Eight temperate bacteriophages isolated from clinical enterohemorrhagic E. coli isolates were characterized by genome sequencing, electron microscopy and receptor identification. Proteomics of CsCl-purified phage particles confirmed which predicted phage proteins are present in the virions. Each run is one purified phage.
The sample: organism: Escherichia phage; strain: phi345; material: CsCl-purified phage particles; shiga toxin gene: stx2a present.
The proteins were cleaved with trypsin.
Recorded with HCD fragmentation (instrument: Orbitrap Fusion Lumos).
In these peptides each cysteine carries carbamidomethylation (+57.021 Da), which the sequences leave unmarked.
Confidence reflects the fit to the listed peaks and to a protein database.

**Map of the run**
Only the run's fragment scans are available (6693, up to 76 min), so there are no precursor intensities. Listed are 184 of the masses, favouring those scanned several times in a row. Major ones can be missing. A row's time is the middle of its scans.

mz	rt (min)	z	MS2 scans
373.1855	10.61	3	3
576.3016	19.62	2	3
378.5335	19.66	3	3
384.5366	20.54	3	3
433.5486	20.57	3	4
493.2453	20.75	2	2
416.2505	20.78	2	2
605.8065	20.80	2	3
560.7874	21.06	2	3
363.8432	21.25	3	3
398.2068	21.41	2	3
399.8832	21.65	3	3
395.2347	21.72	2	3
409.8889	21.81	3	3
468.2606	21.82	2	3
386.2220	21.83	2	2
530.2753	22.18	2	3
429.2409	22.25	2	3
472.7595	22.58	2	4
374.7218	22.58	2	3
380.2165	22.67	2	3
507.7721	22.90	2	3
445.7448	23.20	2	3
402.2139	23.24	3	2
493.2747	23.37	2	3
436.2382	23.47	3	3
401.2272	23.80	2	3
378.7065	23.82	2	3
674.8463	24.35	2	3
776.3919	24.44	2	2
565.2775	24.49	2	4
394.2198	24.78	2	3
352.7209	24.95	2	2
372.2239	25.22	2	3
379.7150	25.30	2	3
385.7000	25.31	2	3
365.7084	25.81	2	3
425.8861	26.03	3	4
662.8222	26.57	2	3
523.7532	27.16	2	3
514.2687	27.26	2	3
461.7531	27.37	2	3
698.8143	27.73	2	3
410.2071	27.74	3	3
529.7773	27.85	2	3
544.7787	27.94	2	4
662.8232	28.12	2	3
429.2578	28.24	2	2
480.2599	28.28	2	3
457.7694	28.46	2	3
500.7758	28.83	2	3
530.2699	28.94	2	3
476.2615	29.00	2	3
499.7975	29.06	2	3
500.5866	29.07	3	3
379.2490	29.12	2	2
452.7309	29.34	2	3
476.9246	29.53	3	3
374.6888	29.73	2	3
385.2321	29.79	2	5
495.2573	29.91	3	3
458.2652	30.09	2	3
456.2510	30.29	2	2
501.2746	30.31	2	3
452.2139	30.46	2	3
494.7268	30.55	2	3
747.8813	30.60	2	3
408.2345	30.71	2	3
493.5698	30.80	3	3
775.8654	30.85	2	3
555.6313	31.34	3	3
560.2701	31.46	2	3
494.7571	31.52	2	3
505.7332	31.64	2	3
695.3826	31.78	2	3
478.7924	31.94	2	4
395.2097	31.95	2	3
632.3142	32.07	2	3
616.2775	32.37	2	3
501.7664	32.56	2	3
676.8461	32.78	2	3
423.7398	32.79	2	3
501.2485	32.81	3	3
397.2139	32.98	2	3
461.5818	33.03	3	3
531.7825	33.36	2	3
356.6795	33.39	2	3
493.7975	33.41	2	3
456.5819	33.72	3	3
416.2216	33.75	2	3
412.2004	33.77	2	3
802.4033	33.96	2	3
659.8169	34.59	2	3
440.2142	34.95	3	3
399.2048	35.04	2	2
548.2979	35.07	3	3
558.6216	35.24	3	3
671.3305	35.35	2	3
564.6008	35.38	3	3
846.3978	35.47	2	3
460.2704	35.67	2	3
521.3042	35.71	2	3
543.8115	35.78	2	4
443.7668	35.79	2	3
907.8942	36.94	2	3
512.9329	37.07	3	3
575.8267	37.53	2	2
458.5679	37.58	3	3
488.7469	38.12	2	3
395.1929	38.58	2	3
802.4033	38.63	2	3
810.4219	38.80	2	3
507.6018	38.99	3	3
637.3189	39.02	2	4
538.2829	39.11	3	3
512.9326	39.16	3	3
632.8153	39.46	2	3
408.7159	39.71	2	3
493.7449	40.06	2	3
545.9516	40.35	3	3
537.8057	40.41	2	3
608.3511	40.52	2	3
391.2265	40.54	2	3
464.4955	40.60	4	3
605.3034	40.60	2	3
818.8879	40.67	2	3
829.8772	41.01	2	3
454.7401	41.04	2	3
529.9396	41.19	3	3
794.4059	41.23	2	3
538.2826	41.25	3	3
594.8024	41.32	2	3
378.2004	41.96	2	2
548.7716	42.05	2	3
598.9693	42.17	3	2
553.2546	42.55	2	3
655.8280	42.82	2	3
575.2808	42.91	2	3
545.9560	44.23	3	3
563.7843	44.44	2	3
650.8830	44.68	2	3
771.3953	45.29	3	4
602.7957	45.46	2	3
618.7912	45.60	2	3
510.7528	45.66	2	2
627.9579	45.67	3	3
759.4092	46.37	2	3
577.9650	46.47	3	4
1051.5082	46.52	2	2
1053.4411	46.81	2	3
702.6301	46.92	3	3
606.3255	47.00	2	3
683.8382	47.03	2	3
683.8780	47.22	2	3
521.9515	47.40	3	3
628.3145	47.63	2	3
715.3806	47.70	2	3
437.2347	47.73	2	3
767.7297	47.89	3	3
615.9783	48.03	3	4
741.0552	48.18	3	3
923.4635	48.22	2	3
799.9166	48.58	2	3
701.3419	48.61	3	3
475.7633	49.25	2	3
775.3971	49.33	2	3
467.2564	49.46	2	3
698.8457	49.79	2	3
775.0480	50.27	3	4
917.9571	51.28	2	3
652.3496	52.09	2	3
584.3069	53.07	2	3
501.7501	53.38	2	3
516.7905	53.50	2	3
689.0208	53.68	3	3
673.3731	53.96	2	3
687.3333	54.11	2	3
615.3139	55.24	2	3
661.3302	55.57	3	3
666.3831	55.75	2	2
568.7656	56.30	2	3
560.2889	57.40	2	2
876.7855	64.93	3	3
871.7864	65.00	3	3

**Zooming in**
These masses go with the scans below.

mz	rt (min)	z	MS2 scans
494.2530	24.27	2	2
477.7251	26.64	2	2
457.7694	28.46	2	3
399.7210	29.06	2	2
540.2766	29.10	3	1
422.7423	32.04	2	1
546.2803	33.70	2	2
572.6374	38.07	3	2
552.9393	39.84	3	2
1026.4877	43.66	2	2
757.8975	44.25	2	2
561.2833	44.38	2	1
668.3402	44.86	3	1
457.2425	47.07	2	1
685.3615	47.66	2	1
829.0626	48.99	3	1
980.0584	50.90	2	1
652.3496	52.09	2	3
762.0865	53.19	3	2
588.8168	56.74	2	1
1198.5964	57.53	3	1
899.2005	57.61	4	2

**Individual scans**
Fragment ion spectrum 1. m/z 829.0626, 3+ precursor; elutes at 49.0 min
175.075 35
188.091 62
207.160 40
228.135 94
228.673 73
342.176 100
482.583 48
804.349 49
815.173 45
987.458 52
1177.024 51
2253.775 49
Match: INNLGFNVQYEHYVFEGEQGK
Certainty: 0.60
Lower-ranked matches: n/a
Labelled peaks:
175.075 35 none
188.091 62 none
207.160 40 none
228.135 94 b2
228.673 73 none
342.176 100 b3
482.583 48 none
804.349 49 none
815.173 45 none
987.458 52 y16++
1177.024 51 none
2253.775 49 none

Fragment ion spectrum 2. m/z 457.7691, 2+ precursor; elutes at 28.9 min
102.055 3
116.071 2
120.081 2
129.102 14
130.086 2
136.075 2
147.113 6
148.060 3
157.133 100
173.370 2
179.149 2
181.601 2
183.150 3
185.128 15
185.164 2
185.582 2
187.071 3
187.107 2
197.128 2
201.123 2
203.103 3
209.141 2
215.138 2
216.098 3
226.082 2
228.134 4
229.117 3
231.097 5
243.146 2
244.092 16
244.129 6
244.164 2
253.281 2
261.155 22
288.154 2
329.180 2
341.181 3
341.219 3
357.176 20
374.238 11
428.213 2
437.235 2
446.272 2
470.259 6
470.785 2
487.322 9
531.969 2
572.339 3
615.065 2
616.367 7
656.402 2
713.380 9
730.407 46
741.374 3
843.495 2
Match: AINELINK
Certainty: 0.99
Lower-ranked matches: n/a
Labelled peaks:
102.055 3 Imm-E
116.071 2 none
120.081 2 none
129.102 14 y1-H2O
130.086 2 y1-NH3
136.075 2 none
147.113 6 y1
148.060 3 none
157.133 100 a2
173.370 2 none
179.149 2 none
181.601 2 none
183.150 3 none
185.128 15 b2
185.164 2 none
185.582 2 none
187.071 3 none
187.107 2 none
197.128 2 none
201.123 2 none
203.103 3 none
209.141 2 none
215.138 2 none
216.098 3 internal NE-CO
226.082 2 internal NE-H2O
228.134 4 internal IN
229.117 3 none
231.097 5 none
243.146 2 y2-H2O
244.092 16 internal NE
244.129 6 y2-NH3
244.164 2 y4++
253.281 2 none
261.155 22 y2
288.154 2 none
329.180 2 none
341.181 3 none
341.219 3 internal LIN
357.176 20 internal INE
374.238 11 y3
428.213 2 b4
437.235 2 none
446.272 2 none
470.259 6 internal INEL
470.785 2 none
487.322 9 y4
531.969 2 none
572.339 3 none
615.065 2 none
616.367 7 y5
656.402 2 none
713.380 9 y6-NH3
730.407 46 y6
741.374 3 none
843.495 2 y7

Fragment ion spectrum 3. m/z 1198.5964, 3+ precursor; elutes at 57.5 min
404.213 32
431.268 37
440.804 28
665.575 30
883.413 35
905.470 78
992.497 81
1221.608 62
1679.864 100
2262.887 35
Match: FAGNNSLQVTPVIDGQDGTPFTLTQSPVSAFAADK
Certainty: 0.60
Lower-ranked matches: n/a
Labelled peaks:
404.213 32 y4
431.268 37 none
440.804 28 none
665.575 30 none
883.413 35 none
905.470 78 y9
992.497 81 y10
1221.608 62 y12
1679.864 100 y16
2262.887 35 none

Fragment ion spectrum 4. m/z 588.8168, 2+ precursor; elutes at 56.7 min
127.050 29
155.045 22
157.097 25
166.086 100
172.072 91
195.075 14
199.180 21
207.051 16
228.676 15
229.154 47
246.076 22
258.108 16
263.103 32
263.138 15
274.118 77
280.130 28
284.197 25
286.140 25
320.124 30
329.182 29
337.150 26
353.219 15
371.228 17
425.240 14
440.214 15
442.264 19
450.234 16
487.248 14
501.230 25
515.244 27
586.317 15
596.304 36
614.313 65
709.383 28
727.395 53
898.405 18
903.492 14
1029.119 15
Match: VGEASGILIGNF
Certainty: 0.99
Lower-ranked matches: n/a
Labelled peaks:
127.050 29 none
155.045 22 none
157.097 25 b2
166.086 100 y1
172.072 91 internal GN
195.075 14 none
199.180 21 none
207.051 16 none
228.676 15 none
229.154 47 none
246.076 22 none
258.108 16 internal GEA
263.103 32 y2-NH3
263.138 15 none
274.118 77 none
280.130 28 y2
284.197 25 internal GIL
286.140 25 b3
320.124 30 y3-NH3
329.182 29 internal ASGI
337.150 26 y3
353.219 15 none
371.228 17 internal SGIL
425.240 14 none
440.214 15 none
442.264 19 none
450.234 16 y4
487.248 14 none
501.230 25 b6
515.244 27 none
586.317 15 a7
596.304 36 b7-H2O
614.313 65 b7
709.383 28 b8-H2O
727.395 53 b8
898.405 18 none
903.492 14 none
1029.119 15 none

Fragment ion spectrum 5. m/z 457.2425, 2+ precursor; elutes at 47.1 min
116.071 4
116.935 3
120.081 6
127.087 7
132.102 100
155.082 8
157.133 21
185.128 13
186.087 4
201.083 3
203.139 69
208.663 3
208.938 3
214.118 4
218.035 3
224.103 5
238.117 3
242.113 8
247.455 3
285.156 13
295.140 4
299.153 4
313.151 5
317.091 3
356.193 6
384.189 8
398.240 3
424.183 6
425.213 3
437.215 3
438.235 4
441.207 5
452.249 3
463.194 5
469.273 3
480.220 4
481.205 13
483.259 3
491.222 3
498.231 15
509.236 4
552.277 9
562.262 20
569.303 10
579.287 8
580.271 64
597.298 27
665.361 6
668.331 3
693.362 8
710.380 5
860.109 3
Match: GPSAANVNAI
Certainty: 0.99
Lower-ranked matches: n/a
Labelled peaks:
116.071 4 none
116.935 3 none
120.081 6 none
127.087 7 a2
132.102 100 y1
155.082 8 b2
157.133 21 none
185.128 13 y2-H2O
186.087 4 internal AN
201.083 3 none
203.139 69 y2
208.663 3 none
208.938 3 none
214.118 4 a3
218.035 3 none
224.103 5 b3-H2O
238.117 3 none
242.113 8 b3
247.455 3 none
285.156 13 a4
295.140 4 b4-H2O
299.153 4 none
313.151 5 b4
317.091 3 none
356.193 6 a5
384.189 8 b5
398.240 3 y4-H2O
424.183 6 none
425.213 3 none
437.215 3 none
438.235 4 none
441.207 5 internal PSAAN
452.249 3 none
463.194 5 none
469.273 3 none
480.220 4 b6-H2O
481.205 13 b6-NH3
483.259 3 none
491.222 3 none
498.231 15 b6
509.236 4 none
552.277 9 none
562.262 20 none
569.303 10 a7
579.287 8 b7-H2O
580.271 64 b7-NH3
597.298 27 b7
665.361 6 none
668.331 3 none
693.362 8 none
710.380 5 none
860.109 3 none

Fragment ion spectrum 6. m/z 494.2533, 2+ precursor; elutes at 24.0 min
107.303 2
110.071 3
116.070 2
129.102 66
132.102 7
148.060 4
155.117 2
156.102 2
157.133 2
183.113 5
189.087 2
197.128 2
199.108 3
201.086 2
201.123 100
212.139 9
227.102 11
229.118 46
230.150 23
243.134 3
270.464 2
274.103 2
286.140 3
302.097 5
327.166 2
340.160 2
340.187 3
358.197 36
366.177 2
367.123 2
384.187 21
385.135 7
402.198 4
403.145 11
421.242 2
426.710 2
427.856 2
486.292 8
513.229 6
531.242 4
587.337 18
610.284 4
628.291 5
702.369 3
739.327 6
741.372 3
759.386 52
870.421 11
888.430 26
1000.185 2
Match: VEGDTKPEL
Certainty: 0.99
Lower-ranked matches: n/a
Labelled peaks:
107.303 2 none
110.071 3 none
116.070 2 none
129.102 66 none
132.102 7 y1
148.060 4 none
155.117 2 none
156.102 2 none
157.133 2 none
183.113 5 none
189.087 2 none
197.128 2 none
199.108 3 internal PE-CO
201.086 2 none
201.123 100 a2
212.139 9 internal TK-H2O
227.102 11 internal PE
229.118 46 b2
230.150 23 internal TK
243.134 3 y2-H2O
270.464 2 none
274.103 2 internal GDT
286.140 3 b3
302.097 5 internal EGD
327.166 2 none
340.160 2 none
340.187 3 y3-H2O
358.197 36 y3
366.177 2 none
367.123 2 none
384.187 21 none
385.135 7 none
402.198 4 internal GDTK
403.145 11 internal EGDT
421.242 2 none
426.710 2 none
427.856 2 none
486.292 8 y4
513.229 6 none
531.242 4 none
587.337 18 y5
610.284 4 none
628.291 5 none
702.369 3 y6
739.327 6 none
741.372 3 y7-H2O
759.386 52 y7
870.421 11 y8-H2O
888.430 26 y8
1000.185 2 none

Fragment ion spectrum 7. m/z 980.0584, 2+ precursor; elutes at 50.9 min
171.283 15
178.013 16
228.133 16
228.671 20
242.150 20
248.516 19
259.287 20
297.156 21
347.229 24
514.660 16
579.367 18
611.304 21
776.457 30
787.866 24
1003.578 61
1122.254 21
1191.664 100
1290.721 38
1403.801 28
Match: INSLQLVSTGGLGTATVSIK
Certainty: 0.90
Lower-ranked matches: n/a
Labelled peaks:
171.283 15 none
178.013 16 none
228.133 16 b2
228.671 20 none
242.150 20 internal LQ
248.516 19 none
259.287 20 none
297.156 21 b3-H2O
347.229 24 y3
514.660 16 none
579.367 18 none
611.304 21 none
776.457 30 y8
787.866 24 none
1003.578 61 y11
1122.254 21 none
1191.664 100 y13
1290.721 38 y14
1403.801 28 y15

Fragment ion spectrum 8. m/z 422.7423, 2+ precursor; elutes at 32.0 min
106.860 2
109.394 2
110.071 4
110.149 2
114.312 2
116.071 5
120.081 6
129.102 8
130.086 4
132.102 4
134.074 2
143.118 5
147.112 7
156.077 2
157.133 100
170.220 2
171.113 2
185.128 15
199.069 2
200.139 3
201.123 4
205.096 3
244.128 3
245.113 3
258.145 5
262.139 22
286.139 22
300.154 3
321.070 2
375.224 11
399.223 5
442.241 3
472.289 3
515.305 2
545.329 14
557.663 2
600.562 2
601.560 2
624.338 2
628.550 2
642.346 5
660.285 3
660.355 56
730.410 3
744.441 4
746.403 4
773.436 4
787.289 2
Match: AIDGLIDK
Certainty: 0.99
Lower-ranked matches: n/a
Labelled peaks:
106.860 2 none
109.394 2 none
110.071 4 none
110.149 2 none
114.312 2 none
116.071 5 none
120.081 6 none
129.102 8 y1-H2O
130.086 4 y1-NH3
132.102 4 none
134.074 2 none
143.118 5 internal GL-CO
147.112 7 y1
156.077 2 none
157.133 100 a2
170.220 2 none
171.113 2 internal GL
185.128 15 b2
199.069 2 none
200.139 3 none
201.123 4 none
205.096 3 none
244.128 3 y2-H2O
245.113 3 y2-NH3
258.145 5 none
262.139 22 y2
286.139 22 internal IDG
300.154 3 b3
321.070 2 none
375.224 11 y3
399.223 5 internal IDGL
442.241 3 none
472.289 3 none
515.305 2 none
545.329 14 y5
557.663 2 none
600.562 2 none
601.560 2 none
624.338 2 none
628.550 2 none
642.346 5 y6-H2O
660.285 3 none
660.355 56 y6
730.410 3 none
744.441 4 none
746.403 4 none
773.436 4 y7
787.289 2 none

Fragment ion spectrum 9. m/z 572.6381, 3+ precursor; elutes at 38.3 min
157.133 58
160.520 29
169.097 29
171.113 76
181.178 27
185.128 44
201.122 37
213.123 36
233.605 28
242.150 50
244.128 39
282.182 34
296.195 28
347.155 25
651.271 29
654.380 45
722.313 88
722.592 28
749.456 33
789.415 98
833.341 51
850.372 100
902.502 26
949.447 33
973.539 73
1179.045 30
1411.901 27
Match: IATVTPAIVQACTQDK
Certainty: 0.90
Lower-ranked matches: n/a
Labelled peaks:
157.133 58 a2
160.520 29 none
169.097 29 internal PA
171.113 76 none
181.178 27 none
185.128 44 b2
201.122 37 internal TV
213.123 36 none
233.605 28 none
242.150 50 none
244.128 39 y2-H2O
282.182 34 internal PAI
296.195 28 none
347.155 25 none
651.271 29 y5
654.380 45 b7
722.313 88 y6
722.592 28 none
749.456 33 b8-H2O
789.415 98 none
833.341 51 y7-NH3
850.372 100 y7
902.502 26 none
949.447 33 y8
973.539 73 none
1179.045 30 none
1411.901 27 none

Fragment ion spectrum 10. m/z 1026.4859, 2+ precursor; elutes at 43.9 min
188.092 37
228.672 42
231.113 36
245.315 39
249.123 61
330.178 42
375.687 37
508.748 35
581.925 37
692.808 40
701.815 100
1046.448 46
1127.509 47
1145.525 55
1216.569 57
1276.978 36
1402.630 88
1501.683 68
Match: VYTGTHGNESVAEGVFTVNA
Certainty: 0.75
Lower-ranked matches: n/a
Labelled peaks:
188.092 37 none
228.672 42 none
231.113 36 internal FT-H2O
245.315 39 none
249.123 61 internal FT
330.178 42 none
375.687 37 none
508.748 35 none
581.925 37 none
692.808 40 b14-H2O++
701.815 100 b14++
1046.448 46 b10
1127.509 47 b11-H2O
1145.525 55 b11
1216.569 57 b12
1276.978 36 none
1402.630 88 b14
1501.683 68 b15

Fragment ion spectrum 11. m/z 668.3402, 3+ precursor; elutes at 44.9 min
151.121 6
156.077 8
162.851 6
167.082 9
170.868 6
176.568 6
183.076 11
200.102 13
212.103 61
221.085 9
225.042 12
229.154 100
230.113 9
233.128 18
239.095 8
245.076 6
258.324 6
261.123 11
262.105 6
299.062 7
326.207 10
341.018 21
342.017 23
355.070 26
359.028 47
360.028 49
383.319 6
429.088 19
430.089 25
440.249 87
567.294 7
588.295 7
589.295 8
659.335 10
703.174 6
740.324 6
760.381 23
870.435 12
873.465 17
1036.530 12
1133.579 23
Match: AQQTDVNLPYITADATGPK
Certainty: 0.90
Lower-ranked matches: n/a
Labelled peaks:
151.121 6 none
156.077 8 none
162.851 6 none
167.082 9 none
170.868 6 none
176.568 6 none
183.076 11 b2-NH3
200.102 13 b2
212.103 61 none
221.085 9 none
225.042 12 none
229.154 100 none
230.113 9 none
233.128 18 none
239.095 8 none
245.076 6 none
258.324 6 none
261.123 11 none
262.105 6 none
299.062 7 none
326.207 10 none
341.018 21 none
342.017 23 none
355.070 26 none
359.028 47 none
360.028 49 none
383.319 6 none
429.088 19 none
430.089 25 none
440.249 87 none
567.294 7 y11++
588.295 7 y6
589.295 8 none
659.335 10 y7
703.174 6 none
740.324 6 b7-NH3
760.381 23 y8
870.435 12 b8
873.465 17 y9
1036.530 12 y10
1133.579 23 y11

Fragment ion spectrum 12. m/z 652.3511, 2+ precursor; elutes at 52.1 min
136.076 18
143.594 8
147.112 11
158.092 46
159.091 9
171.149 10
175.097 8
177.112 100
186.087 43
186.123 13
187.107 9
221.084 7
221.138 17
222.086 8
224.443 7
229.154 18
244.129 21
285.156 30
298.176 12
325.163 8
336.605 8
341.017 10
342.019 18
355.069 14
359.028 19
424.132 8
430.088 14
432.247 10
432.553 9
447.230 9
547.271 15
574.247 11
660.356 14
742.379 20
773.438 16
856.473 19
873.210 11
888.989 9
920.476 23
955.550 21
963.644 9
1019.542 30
Match: NAVVM(ox)LLDAVDK
Certainty: 0.99
Lower-ranked matches: n/a
Labelled peaks:
136.076 18 none
143.594 8 none
147.112 11 y1
158.092 46 a2
159.091 9 none
171.149 10 none
175.097 8 none
177.112 100 none
186.087 43 b2
186.123 13 none
187.107 9 none
221.084 7 none
221.138 17 none
222.086 8 none
224.443 7 none
229.154 18 none
244.129 21 y2-H2O
285.156 30 b3
298.176 12 none
325.163 8 none
336.605 8 none
341.017 10 none
342.019 18 none
355.069 14 none
359.028 19 none
424.132 8 none
430.088 14 none
432.247 10 y4
432.553 9 none
447.230 9 none
547.271 15 y5
574.247 11 none
660.356 14 y6
742.379 20 none
773.438 16 y7
856.473 19 y8-CH4SO
873.210 11 none
888.989 9 none
920.476 23 y8
955.550 21 y9-CH4SO
963.644 9 none
1019.542 30 y9

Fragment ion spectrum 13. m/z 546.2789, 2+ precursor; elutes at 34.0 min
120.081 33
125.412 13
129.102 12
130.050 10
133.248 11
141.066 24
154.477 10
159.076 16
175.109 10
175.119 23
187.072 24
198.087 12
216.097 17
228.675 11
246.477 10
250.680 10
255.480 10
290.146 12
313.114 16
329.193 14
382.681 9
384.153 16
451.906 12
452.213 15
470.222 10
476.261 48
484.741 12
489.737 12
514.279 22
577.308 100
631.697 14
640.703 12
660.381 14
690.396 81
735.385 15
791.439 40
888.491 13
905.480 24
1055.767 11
Match: ADNTLTFGPR
Certainty: 0.99
Lower-ranked matches: n/a
Labelled peaks:
120.081 33 Imm-F
125.412 13 none
129.102 12 none
130.050 10 none
133.248 11 none
141.066 24 none
154.477 10 none
159.076 16 a2
175.109 10 none
175.119 23 y1
187.072 24 b2
198.087 12 internal NT-H2O
216.097 17 internal NT
228.675 11 none
246.477 10 none
250.680 10 none
255.480 10 none
290.146 12 none
313.114 16 none
329.193 14 y3
382.681 9 none
384.153 16 b4-H2O
451.906 12 none
452.213 15 none
470.222 10 none
476.261 48 y4
484.741 12 none
489.737 12 none
514.279 22 none
577.308 100 y5
631.697 14 none
640.703 12 none
660.381 14 none
690.396 81 y6
735.385 15 none
791.439 40 y7
888.491 13 none
905.480 24 y8
1055.767 11 none

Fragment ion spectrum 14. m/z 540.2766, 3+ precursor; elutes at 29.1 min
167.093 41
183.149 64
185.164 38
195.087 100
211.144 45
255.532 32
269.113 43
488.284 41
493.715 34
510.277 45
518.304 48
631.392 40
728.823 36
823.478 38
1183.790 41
Match: GHPLILM(ox)SNEGYAAK with an M+2 precursor
Certainty: 0.60
Lower-ranked matches: n/a
Labelled peaks:
167.093 41 a2
183.149 64 none
185.164 38 none
195.087 100 b2
211.144 45 none
255.532 32 none
269.113 43 none
488.284 41 none
493.715 34 y9++
510.277 45 none
518.304 48 b5
631.392 40 b6
728.823 36 none
823.478 38 none
1183.790 41 none

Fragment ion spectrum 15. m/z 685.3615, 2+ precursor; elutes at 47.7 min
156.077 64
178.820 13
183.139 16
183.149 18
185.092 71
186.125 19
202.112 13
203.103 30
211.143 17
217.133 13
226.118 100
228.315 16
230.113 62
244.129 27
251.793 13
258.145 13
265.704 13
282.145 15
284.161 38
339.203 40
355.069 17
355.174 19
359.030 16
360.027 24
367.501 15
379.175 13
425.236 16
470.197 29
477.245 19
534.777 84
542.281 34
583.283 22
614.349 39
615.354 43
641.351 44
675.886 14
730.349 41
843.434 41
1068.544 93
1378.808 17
Match: TTVPQIFIDAQH
Certainty: 0.99
Lower-ranked matches: n/a
Labelled peaks:
156.077 64 y1
178.820 13 none
183.139 16 none
183.149 18 none
185.092 71 b2-H2O
186.125 19 none
202.112 13 none
203.103 30 b2
211.143 17 none
217.133 13 none
226.118 100 internal PQ
228.315 16 none
230.113 62 none
244.129 27 none
251.793 13 none
258.145 13 none
265.704 13 none
282.145 15 none
284.161 38 b3-H2O
339.203 40 internal PQI
355.069 17 none
355.174 19 y3
359.030 16 none
360.027 24 none
367.501 15 none
379.175 13 none
425.236 16 none
470.197 29 y4
477.245 19 y8-H2O++
534.777 84 y9++
542.281 34 none
583.283 22 y5
614.349 39 none
615.354 43 none
641.351 44 none
675.886 14 none
730.349 41 y6
843.434 41 y7
1068.544 93 y9
1378.808 17 none

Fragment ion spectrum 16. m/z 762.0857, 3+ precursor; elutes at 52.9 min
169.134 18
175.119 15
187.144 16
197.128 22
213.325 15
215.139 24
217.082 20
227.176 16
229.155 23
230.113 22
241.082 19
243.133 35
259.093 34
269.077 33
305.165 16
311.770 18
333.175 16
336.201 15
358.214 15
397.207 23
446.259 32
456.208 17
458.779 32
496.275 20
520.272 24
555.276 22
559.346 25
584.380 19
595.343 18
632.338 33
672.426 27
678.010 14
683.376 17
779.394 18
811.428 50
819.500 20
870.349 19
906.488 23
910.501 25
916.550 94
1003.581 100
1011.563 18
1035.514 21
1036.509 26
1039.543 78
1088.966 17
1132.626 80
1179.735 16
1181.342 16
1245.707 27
Match: INKPETGAVELESPFILLADK
Certainty: 0.99
Lower-ranked matches: n/a
Labelled peaks:
169.134 18 none
175.119 15 none
187.144 16 none
197.128 22 none
213.325 15 none
215.139 24 internal EL-CO
217.082 20 internal ES
227.176 16 internal IL
229.155 23 none
230.113 22 internal TGA
241.082 19 none
243.133 35 internal EL
259.093 34 none
269.077 33 none
305.165 16 none
311.770 18 none
333.175 16 y3
336.201 15 none
358.214 15 internal PFI
397.207 23 b8-H2O++
446.259 32 y4
456.208 17 internal PETGA
458.779 32 y8++
496.275 20 none
520.272 24 b10++
555.276 22 internal PETGAV
559.346 25 y5
584.380 19 internal PFILL
595.343 18 none
632.338 33 b12-H2O++
672.426 27 y6
678.010 14 none
683.376 17 b6
779.394 18 none
811.428 50 b8
819.500 20 y7
870.349 19 none
906.488 23 none
910.501 25 b9
916.550 94 y8
1003.581 100 y9
1011.563 18 none
1035.514 21 none
1036.509 26 none
1039.543 78 b10
1088.966 17 none
1132.626 80 y10
1179.735 16 none
1181.342 16 none
1245.707 27 y11

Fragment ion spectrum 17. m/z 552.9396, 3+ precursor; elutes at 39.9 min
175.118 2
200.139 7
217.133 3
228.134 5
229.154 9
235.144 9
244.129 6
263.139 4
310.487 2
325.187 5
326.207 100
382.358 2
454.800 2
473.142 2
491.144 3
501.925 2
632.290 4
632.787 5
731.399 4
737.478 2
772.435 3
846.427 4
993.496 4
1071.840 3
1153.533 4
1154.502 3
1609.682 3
Match: VYLQCFDADELKR
Certainty: 0.99
Lower-ranked matches: n/a
Labelled peaks:
175.118 2 y1
200.139 7 y3-NH3++
217.133 3 none
228.134 5 none
229.154 9 none
235.144 9 a2
244.129 6 none
263.139 4 b2
310.487 2 none
325.187 5 none
326.207 100 none
382.358 2 none
454.800 2 none
473.142 2 none
491.144 3 none
501.925 2 none
632.290 4 y10-H2O++
632.787 5 y10-NH3++
731.399 4 y6
737.478 2 none
772.435 3 none
846.427 4 y7
993.496 4 y8
1071.840 3 none
1153.533 4 y9
1154.502 3 none
1609.682 3 none

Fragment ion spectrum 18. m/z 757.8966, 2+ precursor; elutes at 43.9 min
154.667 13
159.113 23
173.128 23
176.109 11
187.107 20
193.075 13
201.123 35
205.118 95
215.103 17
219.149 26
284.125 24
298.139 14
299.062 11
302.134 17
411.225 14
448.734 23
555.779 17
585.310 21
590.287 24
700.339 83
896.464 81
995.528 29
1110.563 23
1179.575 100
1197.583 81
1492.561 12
Match: VFQTHSPVVDSISV
Certainty: 0.90
Lower-ranked matches: n/a
Labelled peaks:
154.667 13 none
159.113 23 none
173.128 23 internal SI-CO
176.109 11 none
187.107 20 y2-H2O
193.075 13 none
201.123 35 internal SI
205.118 95 y2
215.103 17 internal VD
219.149 26 a2
284.125 24 internal VDS-H2O
298.139 14 none
299.062 11 none
302.134 17 internal VDS
411.225 14 internal PVVD
448.734 23 b8++
555.779 17 b10++
585.310 21 none
590.287 24 b11-H2O++
700.339 83 b6
896.464 81 b8
995.528 29 b9
1110.563 23 b10
1179.575 100 b11-H2O
1197.583 81 b11
1492.561 12 none

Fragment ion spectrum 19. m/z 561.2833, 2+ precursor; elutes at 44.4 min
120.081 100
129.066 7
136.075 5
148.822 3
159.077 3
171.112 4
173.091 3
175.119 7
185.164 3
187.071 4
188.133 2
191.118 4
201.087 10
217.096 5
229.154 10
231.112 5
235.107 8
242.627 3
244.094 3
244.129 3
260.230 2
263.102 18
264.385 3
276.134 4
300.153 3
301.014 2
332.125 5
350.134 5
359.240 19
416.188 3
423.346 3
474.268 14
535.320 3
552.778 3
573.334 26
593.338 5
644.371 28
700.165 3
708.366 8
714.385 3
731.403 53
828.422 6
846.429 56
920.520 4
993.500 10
Match: QFDDAGIVTR
Certainty: 0.60
Lower-ranked matches: n/a
Labelled peaks:
120.081 100 Imm-F
129.066 7 internal AG
136.075 5 none
148.822 3 none
159.077 3 internal DA-CO
171.112 4 internal GI
173.091 3 none
175.119 7 y1
185.164 3 none
187.071 4 internal DA
188.133 2 none
191.118 4 none
201.087 10 none
217.096 5 none
229.154 10 none
231.112 5 none
235.107 8 internal FD-CO
242.627 3 none
244.094 3 internal DAG
244.129 3 none
260.230 2 none
263.102 18 internal FD
264.385 3 none
276.134 4 b2
300.153 3 none
301.014 2 none
332.125 5 none
350.134 5 none
359.240 19 none
416.188 3 none
423.346 3 none
474.268 14 none
535.320 3 none
552.778 3 none
573.334 26 none
593.338 5 none
644.371 28 none
700.165 3 none
708.366 8 none
714.385 3 y7-NH3
731.403 53 y7
828.422 6 y8-H2O
846.429 56 y8
920.520 4 none
993.500 10 y9

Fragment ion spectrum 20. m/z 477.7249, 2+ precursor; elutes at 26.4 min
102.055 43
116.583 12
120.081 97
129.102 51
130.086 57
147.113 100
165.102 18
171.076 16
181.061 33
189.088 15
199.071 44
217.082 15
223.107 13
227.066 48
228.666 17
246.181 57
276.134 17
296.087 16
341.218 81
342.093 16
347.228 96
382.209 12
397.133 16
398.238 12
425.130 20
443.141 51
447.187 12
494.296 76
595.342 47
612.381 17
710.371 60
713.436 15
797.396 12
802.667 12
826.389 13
Match: EDDTFTVK
Certainty: 0.99
Lower-ranked matches: n/a
Labelled peaks:
102.055 43 a1
116.583 12 none
120.081 97 Imm-F
129.102 51 y1-H2O
130.086 57 y1-NH3
147.113 100 y1
165.102 18 none
171.076 16 none
181.061 33 none
189.088 15 none
199.071 44 none
217.082 15 a2
223.107 13 none
227.066 48 b2-H2O
228.666 17 none
246.181 57 y2
276.134 17 none
296.087 16 none
341.218 81 none
342.093 16 b3-H2O
347.228 96 y3
382.209 12 none
397.133 16 none
398.238 12 none
425.130 20 none
443.141 51 b4-H2O
447.187 12 none
494.296 76 y4
595.342 47 y5
612.381 17 none
710.371 60 y6
713.436 15 none
797.396 12 none
802.667 12 none
826.389 13 none

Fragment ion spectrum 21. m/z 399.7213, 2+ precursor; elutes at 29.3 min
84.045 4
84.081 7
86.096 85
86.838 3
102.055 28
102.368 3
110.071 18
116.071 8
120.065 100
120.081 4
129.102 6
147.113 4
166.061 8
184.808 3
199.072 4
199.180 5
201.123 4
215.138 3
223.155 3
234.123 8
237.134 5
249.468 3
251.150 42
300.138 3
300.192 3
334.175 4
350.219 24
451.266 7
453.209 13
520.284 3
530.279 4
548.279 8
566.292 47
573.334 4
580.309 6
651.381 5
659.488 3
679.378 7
Match: LHVTDIT
Certainty: 0.98
Lower-ranked matches: n/a
Labelled peaks:
84.045 4 none
84.081 7 none
86.096 85 Imm-L/I
86.838 3 none
102.055 28 y1-H2O
102.368 3 none
110.071 18 Imm-H
116.071 8 none
120.065 100 y1
120.081 4 none
129.102 6 none
147.113 4 none
166.061 8 none
184.808 3 none
199.072 4 none
199.180 5 none
201.123 4 internal VT
215.138 3 y2-H2O
223.155 3 a2
234.123 8 none
237.134 5 internal HV
249.468 3 none
251.150 42 b2
300.138 3 none
300.192 3 none
334.175 4 y6-H2O++
350.219 24 b3
451.266 7 b4
453.209 13 internal HVTD
520.284 3 none
530.279 4 y5-H2O
548.279 8 b5-H2O
566.292 47 b5
573.334 4 none
580.309 6 none
651.381 5 a6
659.488 3 none
679.378 7 b6

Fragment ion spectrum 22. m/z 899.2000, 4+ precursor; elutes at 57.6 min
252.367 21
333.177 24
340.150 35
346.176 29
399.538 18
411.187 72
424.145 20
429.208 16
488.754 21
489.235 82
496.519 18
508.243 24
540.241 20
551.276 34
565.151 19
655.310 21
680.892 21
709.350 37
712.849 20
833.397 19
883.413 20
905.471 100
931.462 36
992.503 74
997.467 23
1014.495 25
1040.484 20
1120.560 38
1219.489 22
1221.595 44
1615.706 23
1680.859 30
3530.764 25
Match: FAGNNSLQVTPVIDGQDGTPFTLTQSPVSAFAADK
Certainty: 0.60
Lower-ranked matches: n/a
Labelled peaks:
252.367 21 none
333.177 24 y3
340.150 35 none
346.176 29 y7-H2O++
399.538 18 none
411.187 72 none
424.145 20 none
429.208 16 internal NNSL
488.754 21 none
489.235 82 none
496.519 18 none
508.243 24 none
540.241 20 none
551.276 34 y5
565.151 19 none
655.310 21 none
680.892 21 none
709.350 37 y7
712.849 20 none
833.397 19 none
883.413 20 none
905.471 100 y9
931.462 36 b9
992.503 74 y10
997.467 23 none
1014.495 25 b10-H2O
1040.484 20 none
1120.560 38 y11
1219.489 22 none
1221.595 44 none
1615.706 23 none
1680.859 30 none
3530.764 25 none

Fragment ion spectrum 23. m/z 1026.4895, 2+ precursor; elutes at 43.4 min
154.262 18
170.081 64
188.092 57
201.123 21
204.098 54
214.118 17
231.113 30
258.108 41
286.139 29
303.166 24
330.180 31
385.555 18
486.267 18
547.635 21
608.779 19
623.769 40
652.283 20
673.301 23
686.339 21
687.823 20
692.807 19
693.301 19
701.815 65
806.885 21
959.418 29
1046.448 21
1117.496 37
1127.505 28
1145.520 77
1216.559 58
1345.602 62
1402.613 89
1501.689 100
Match: VYTGTHGNESVAEGVFTVNA
Certainty: 0.90
Lower-ranked matches: n/a
Labelled peaks:
154.262 18 none
170.081 64 none
188.092 57 none
201.123 21 internal TV
204.098 54 y2
214.118 17 internal VN
231.113 30 none
258.108 41 internal AEG
286.139 29 y3-NH3
303.166 24 y3
330.180 31 none
385.555 18 none
486.267 18 none
547.635 21 none
608.779 19 b12++
623.769 40 none
652.283 20 none
673.301 23 b13++
686.339 21 none
687.823 20 none
692.807 19 b14-H2O++
693.301 19 b14-NH3++
701.815 65 b14++
806.885 21 none
959.418 29 b9
1046.448 21 b10
1117.496 37 none
1127.505 28 b11-H2O
1145.520 77 b11
1216.559 58 b12
1345.602 62 b13
1402.613 89 b14
1501.689 100 b15

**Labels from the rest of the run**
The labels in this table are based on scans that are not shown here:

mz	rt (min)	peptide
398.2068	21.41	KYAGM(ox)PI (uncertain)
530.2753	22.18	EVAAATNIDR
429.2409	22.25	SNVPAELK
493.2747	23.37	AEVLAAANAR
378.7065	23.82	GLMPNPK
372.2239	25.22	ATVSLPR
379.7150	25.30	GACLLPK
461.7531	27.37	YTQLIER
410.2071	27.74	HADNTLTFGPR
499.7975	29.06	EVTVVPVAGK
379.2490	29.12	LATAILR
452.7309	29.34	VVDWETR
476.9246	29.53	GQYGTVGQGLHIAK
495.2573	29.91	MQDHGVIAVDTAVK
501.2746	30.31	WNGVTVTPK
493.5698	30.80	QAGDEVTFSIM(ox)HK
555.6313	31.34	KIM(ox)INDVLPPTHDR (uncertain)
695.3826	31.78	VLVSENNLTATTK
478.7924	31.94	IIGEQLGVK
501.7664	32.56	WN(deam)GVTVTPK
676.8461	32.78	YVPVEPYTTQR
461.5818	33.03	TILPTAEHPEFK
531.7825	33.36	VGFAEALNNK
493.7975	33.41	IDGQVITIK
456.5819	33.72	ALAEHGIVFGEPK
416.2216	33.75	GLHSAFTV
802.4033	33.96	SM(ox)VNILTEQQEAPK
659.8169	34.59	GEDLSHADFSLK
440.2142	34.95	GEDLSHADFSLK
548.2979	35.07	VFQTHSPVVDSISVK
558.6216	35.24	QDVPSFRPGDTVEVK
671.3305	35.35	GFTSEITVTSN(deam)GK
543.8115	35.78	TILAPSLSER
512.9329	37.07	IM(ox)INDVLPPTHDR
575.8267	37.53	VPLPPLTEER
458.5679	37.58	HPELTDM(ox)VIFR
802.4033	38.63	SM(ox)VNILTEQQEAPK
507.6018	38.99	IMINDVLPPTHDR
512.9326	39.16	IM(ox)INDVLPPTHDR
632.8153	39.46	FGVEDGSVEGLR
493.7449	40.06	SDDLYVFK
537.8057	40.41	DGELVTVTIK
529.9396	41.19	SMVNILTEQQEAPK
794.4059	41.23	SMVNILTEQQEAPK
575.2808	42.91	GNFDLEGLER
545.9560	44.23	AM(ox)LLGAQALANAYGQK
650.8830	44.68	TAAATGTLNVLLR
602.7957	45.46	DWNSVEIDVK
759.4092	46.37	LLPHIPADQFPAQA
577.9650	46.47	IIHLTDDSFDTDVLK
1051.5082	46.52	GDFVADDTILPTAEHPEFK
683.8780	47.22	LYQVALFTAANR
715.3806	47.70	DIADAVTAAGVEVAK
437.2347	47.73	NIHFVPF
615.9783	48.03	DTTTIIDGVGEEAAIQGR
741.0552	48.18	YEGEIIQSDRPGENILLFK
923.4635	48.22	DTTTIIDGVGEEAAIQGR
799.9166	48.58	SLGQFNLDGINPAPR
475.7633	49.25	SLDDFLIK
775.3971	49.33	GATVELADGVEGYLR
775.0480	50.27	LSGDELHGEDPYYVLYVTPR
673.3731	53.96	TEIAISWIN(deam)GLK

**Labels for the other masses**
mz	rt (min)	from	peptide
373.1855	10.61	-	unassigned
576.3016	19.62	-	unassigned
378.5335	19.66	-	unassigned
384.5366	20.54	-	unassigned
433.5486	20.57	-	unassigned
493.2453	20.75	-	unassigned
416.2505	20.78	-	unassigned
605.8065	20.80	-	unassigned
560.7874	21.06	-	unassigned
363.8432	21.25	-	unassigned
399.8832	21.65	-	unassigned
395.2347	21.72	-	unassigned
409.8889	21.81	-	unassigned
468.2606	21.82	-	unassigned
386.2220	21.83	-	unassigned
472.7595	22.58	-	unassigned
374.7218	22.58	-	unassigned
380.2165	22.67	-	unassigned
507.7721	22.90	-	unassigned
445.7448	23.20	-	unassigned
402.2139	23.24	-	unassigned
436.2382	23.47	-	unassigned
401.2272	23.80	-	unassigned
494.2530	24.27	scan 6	VEGDTKPEL
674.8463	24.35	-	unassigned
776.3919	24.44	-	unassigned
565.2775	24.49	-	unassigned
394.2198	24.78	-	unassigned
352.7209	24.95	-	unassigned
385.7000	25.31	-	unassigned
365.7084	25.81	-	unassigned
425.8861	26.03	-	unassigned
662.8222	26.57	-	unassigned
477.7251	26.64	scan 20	EDDTFTVK
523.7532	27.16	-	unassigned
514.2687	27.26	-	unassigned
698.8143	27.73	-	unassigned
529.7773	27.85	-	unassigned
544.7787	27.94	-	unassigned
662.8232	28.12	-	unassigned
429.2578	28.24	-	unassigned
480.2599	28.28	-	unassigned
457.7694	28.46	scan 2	AINELINK
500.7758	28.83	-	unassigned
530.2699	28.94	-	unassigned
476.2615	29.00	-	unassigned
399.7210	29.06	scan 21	LHVTDIT
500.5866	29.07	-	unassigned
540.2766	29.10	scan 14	GHPLILM(ox)SNEGYAAK with an M+2 precursor (uncertain)
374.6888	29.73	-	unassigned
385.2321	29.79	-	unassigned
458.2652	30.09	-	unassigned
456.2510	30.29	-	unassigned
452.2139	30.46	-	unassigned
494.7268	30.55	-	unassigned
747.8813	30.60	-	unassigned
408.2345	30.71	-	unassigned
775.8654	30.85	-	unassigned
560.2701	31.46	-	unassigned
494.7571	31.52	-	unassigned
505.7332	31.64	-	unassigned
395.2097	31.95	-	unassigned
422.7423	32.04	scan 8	AIDGLIDK
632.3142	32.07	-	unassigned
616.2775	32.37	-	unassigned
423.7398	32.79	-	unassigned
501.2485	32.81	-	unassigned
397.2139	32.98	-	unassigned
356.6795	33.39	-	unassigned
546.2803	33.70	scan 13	ADNTLTFGPR
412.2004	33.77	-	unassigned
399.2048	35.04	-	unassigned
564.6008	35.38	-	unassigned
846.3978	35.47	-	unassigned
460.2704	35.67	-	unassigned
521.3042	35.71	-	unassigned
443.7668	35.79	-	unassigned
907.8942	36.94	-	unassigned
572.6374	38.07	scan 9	IATVTPAIVQACTQDK
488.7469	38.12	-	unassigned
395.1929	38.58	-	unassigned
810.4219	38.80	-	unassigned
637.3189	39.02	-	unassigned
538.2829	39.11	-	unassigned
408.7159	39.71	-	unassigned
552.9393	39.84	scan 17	VYLQCFDADELKR
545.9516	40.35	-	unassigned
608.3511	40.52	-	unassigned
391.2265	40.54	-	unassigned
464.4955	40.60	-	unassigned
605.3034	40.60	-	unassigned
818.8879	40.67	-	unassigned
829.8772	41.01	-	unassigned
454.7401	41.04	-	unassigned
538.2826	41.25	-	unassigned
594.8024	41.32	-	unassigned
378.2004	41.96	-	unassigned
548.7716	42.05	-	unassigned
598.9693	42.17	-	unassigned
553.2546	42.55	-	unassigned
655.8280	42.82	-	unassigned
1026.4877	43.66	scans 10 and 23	VYTGTHGNESVAEGVFTVNA
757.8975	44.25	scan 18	VFQTHSPVVDSISV
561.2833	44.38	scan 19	QFDDAGIVTR (uncertain)
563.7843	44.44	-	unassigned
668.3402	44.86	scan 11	AQQTDVNLPYITADATGPK
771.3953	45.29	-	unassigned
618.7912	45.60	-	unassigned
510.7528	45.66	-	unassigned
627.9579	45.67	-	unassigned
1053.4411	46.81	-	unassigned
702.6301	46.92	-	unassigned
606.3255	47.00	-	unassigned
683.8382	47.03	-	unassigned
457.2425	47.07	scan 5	GPSAANVNAI
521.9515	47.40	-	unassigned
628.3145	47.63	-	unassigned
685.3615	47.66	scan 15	TTVPQIFIDAQH
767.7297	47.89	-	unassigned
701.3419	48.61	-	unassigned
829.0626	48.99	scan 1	INNLGFNVQYEHYVFEGEQGK (uncertain)
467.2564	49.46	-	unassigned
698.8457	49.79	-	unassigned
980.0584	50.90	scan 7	INSLQLVSTGGLGTATVSIK
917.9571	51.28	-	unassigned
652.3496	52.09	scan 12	NAVVM(ox)LLDAVDK
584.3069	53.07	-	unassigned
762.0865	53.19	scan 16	INKPETGAVELESPFILLADK
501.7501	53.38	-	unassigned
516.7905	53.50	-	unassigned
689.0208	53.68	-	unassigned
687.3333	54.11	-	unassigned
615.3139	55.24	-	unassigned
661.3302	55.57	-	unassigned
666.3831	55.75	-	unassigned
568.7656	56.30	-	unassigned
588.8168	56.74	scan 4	VGEASGILIGNF
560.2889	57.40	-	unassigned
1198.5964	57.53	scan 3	FAGNNSLQVTPVIDGQDGTPFTLTQSPVSAFAADK (uncertain)
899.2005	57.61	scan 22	FAGNNSLQVTPVIDGQDGTPFTLTQSPVSAFAADK (uncertain)
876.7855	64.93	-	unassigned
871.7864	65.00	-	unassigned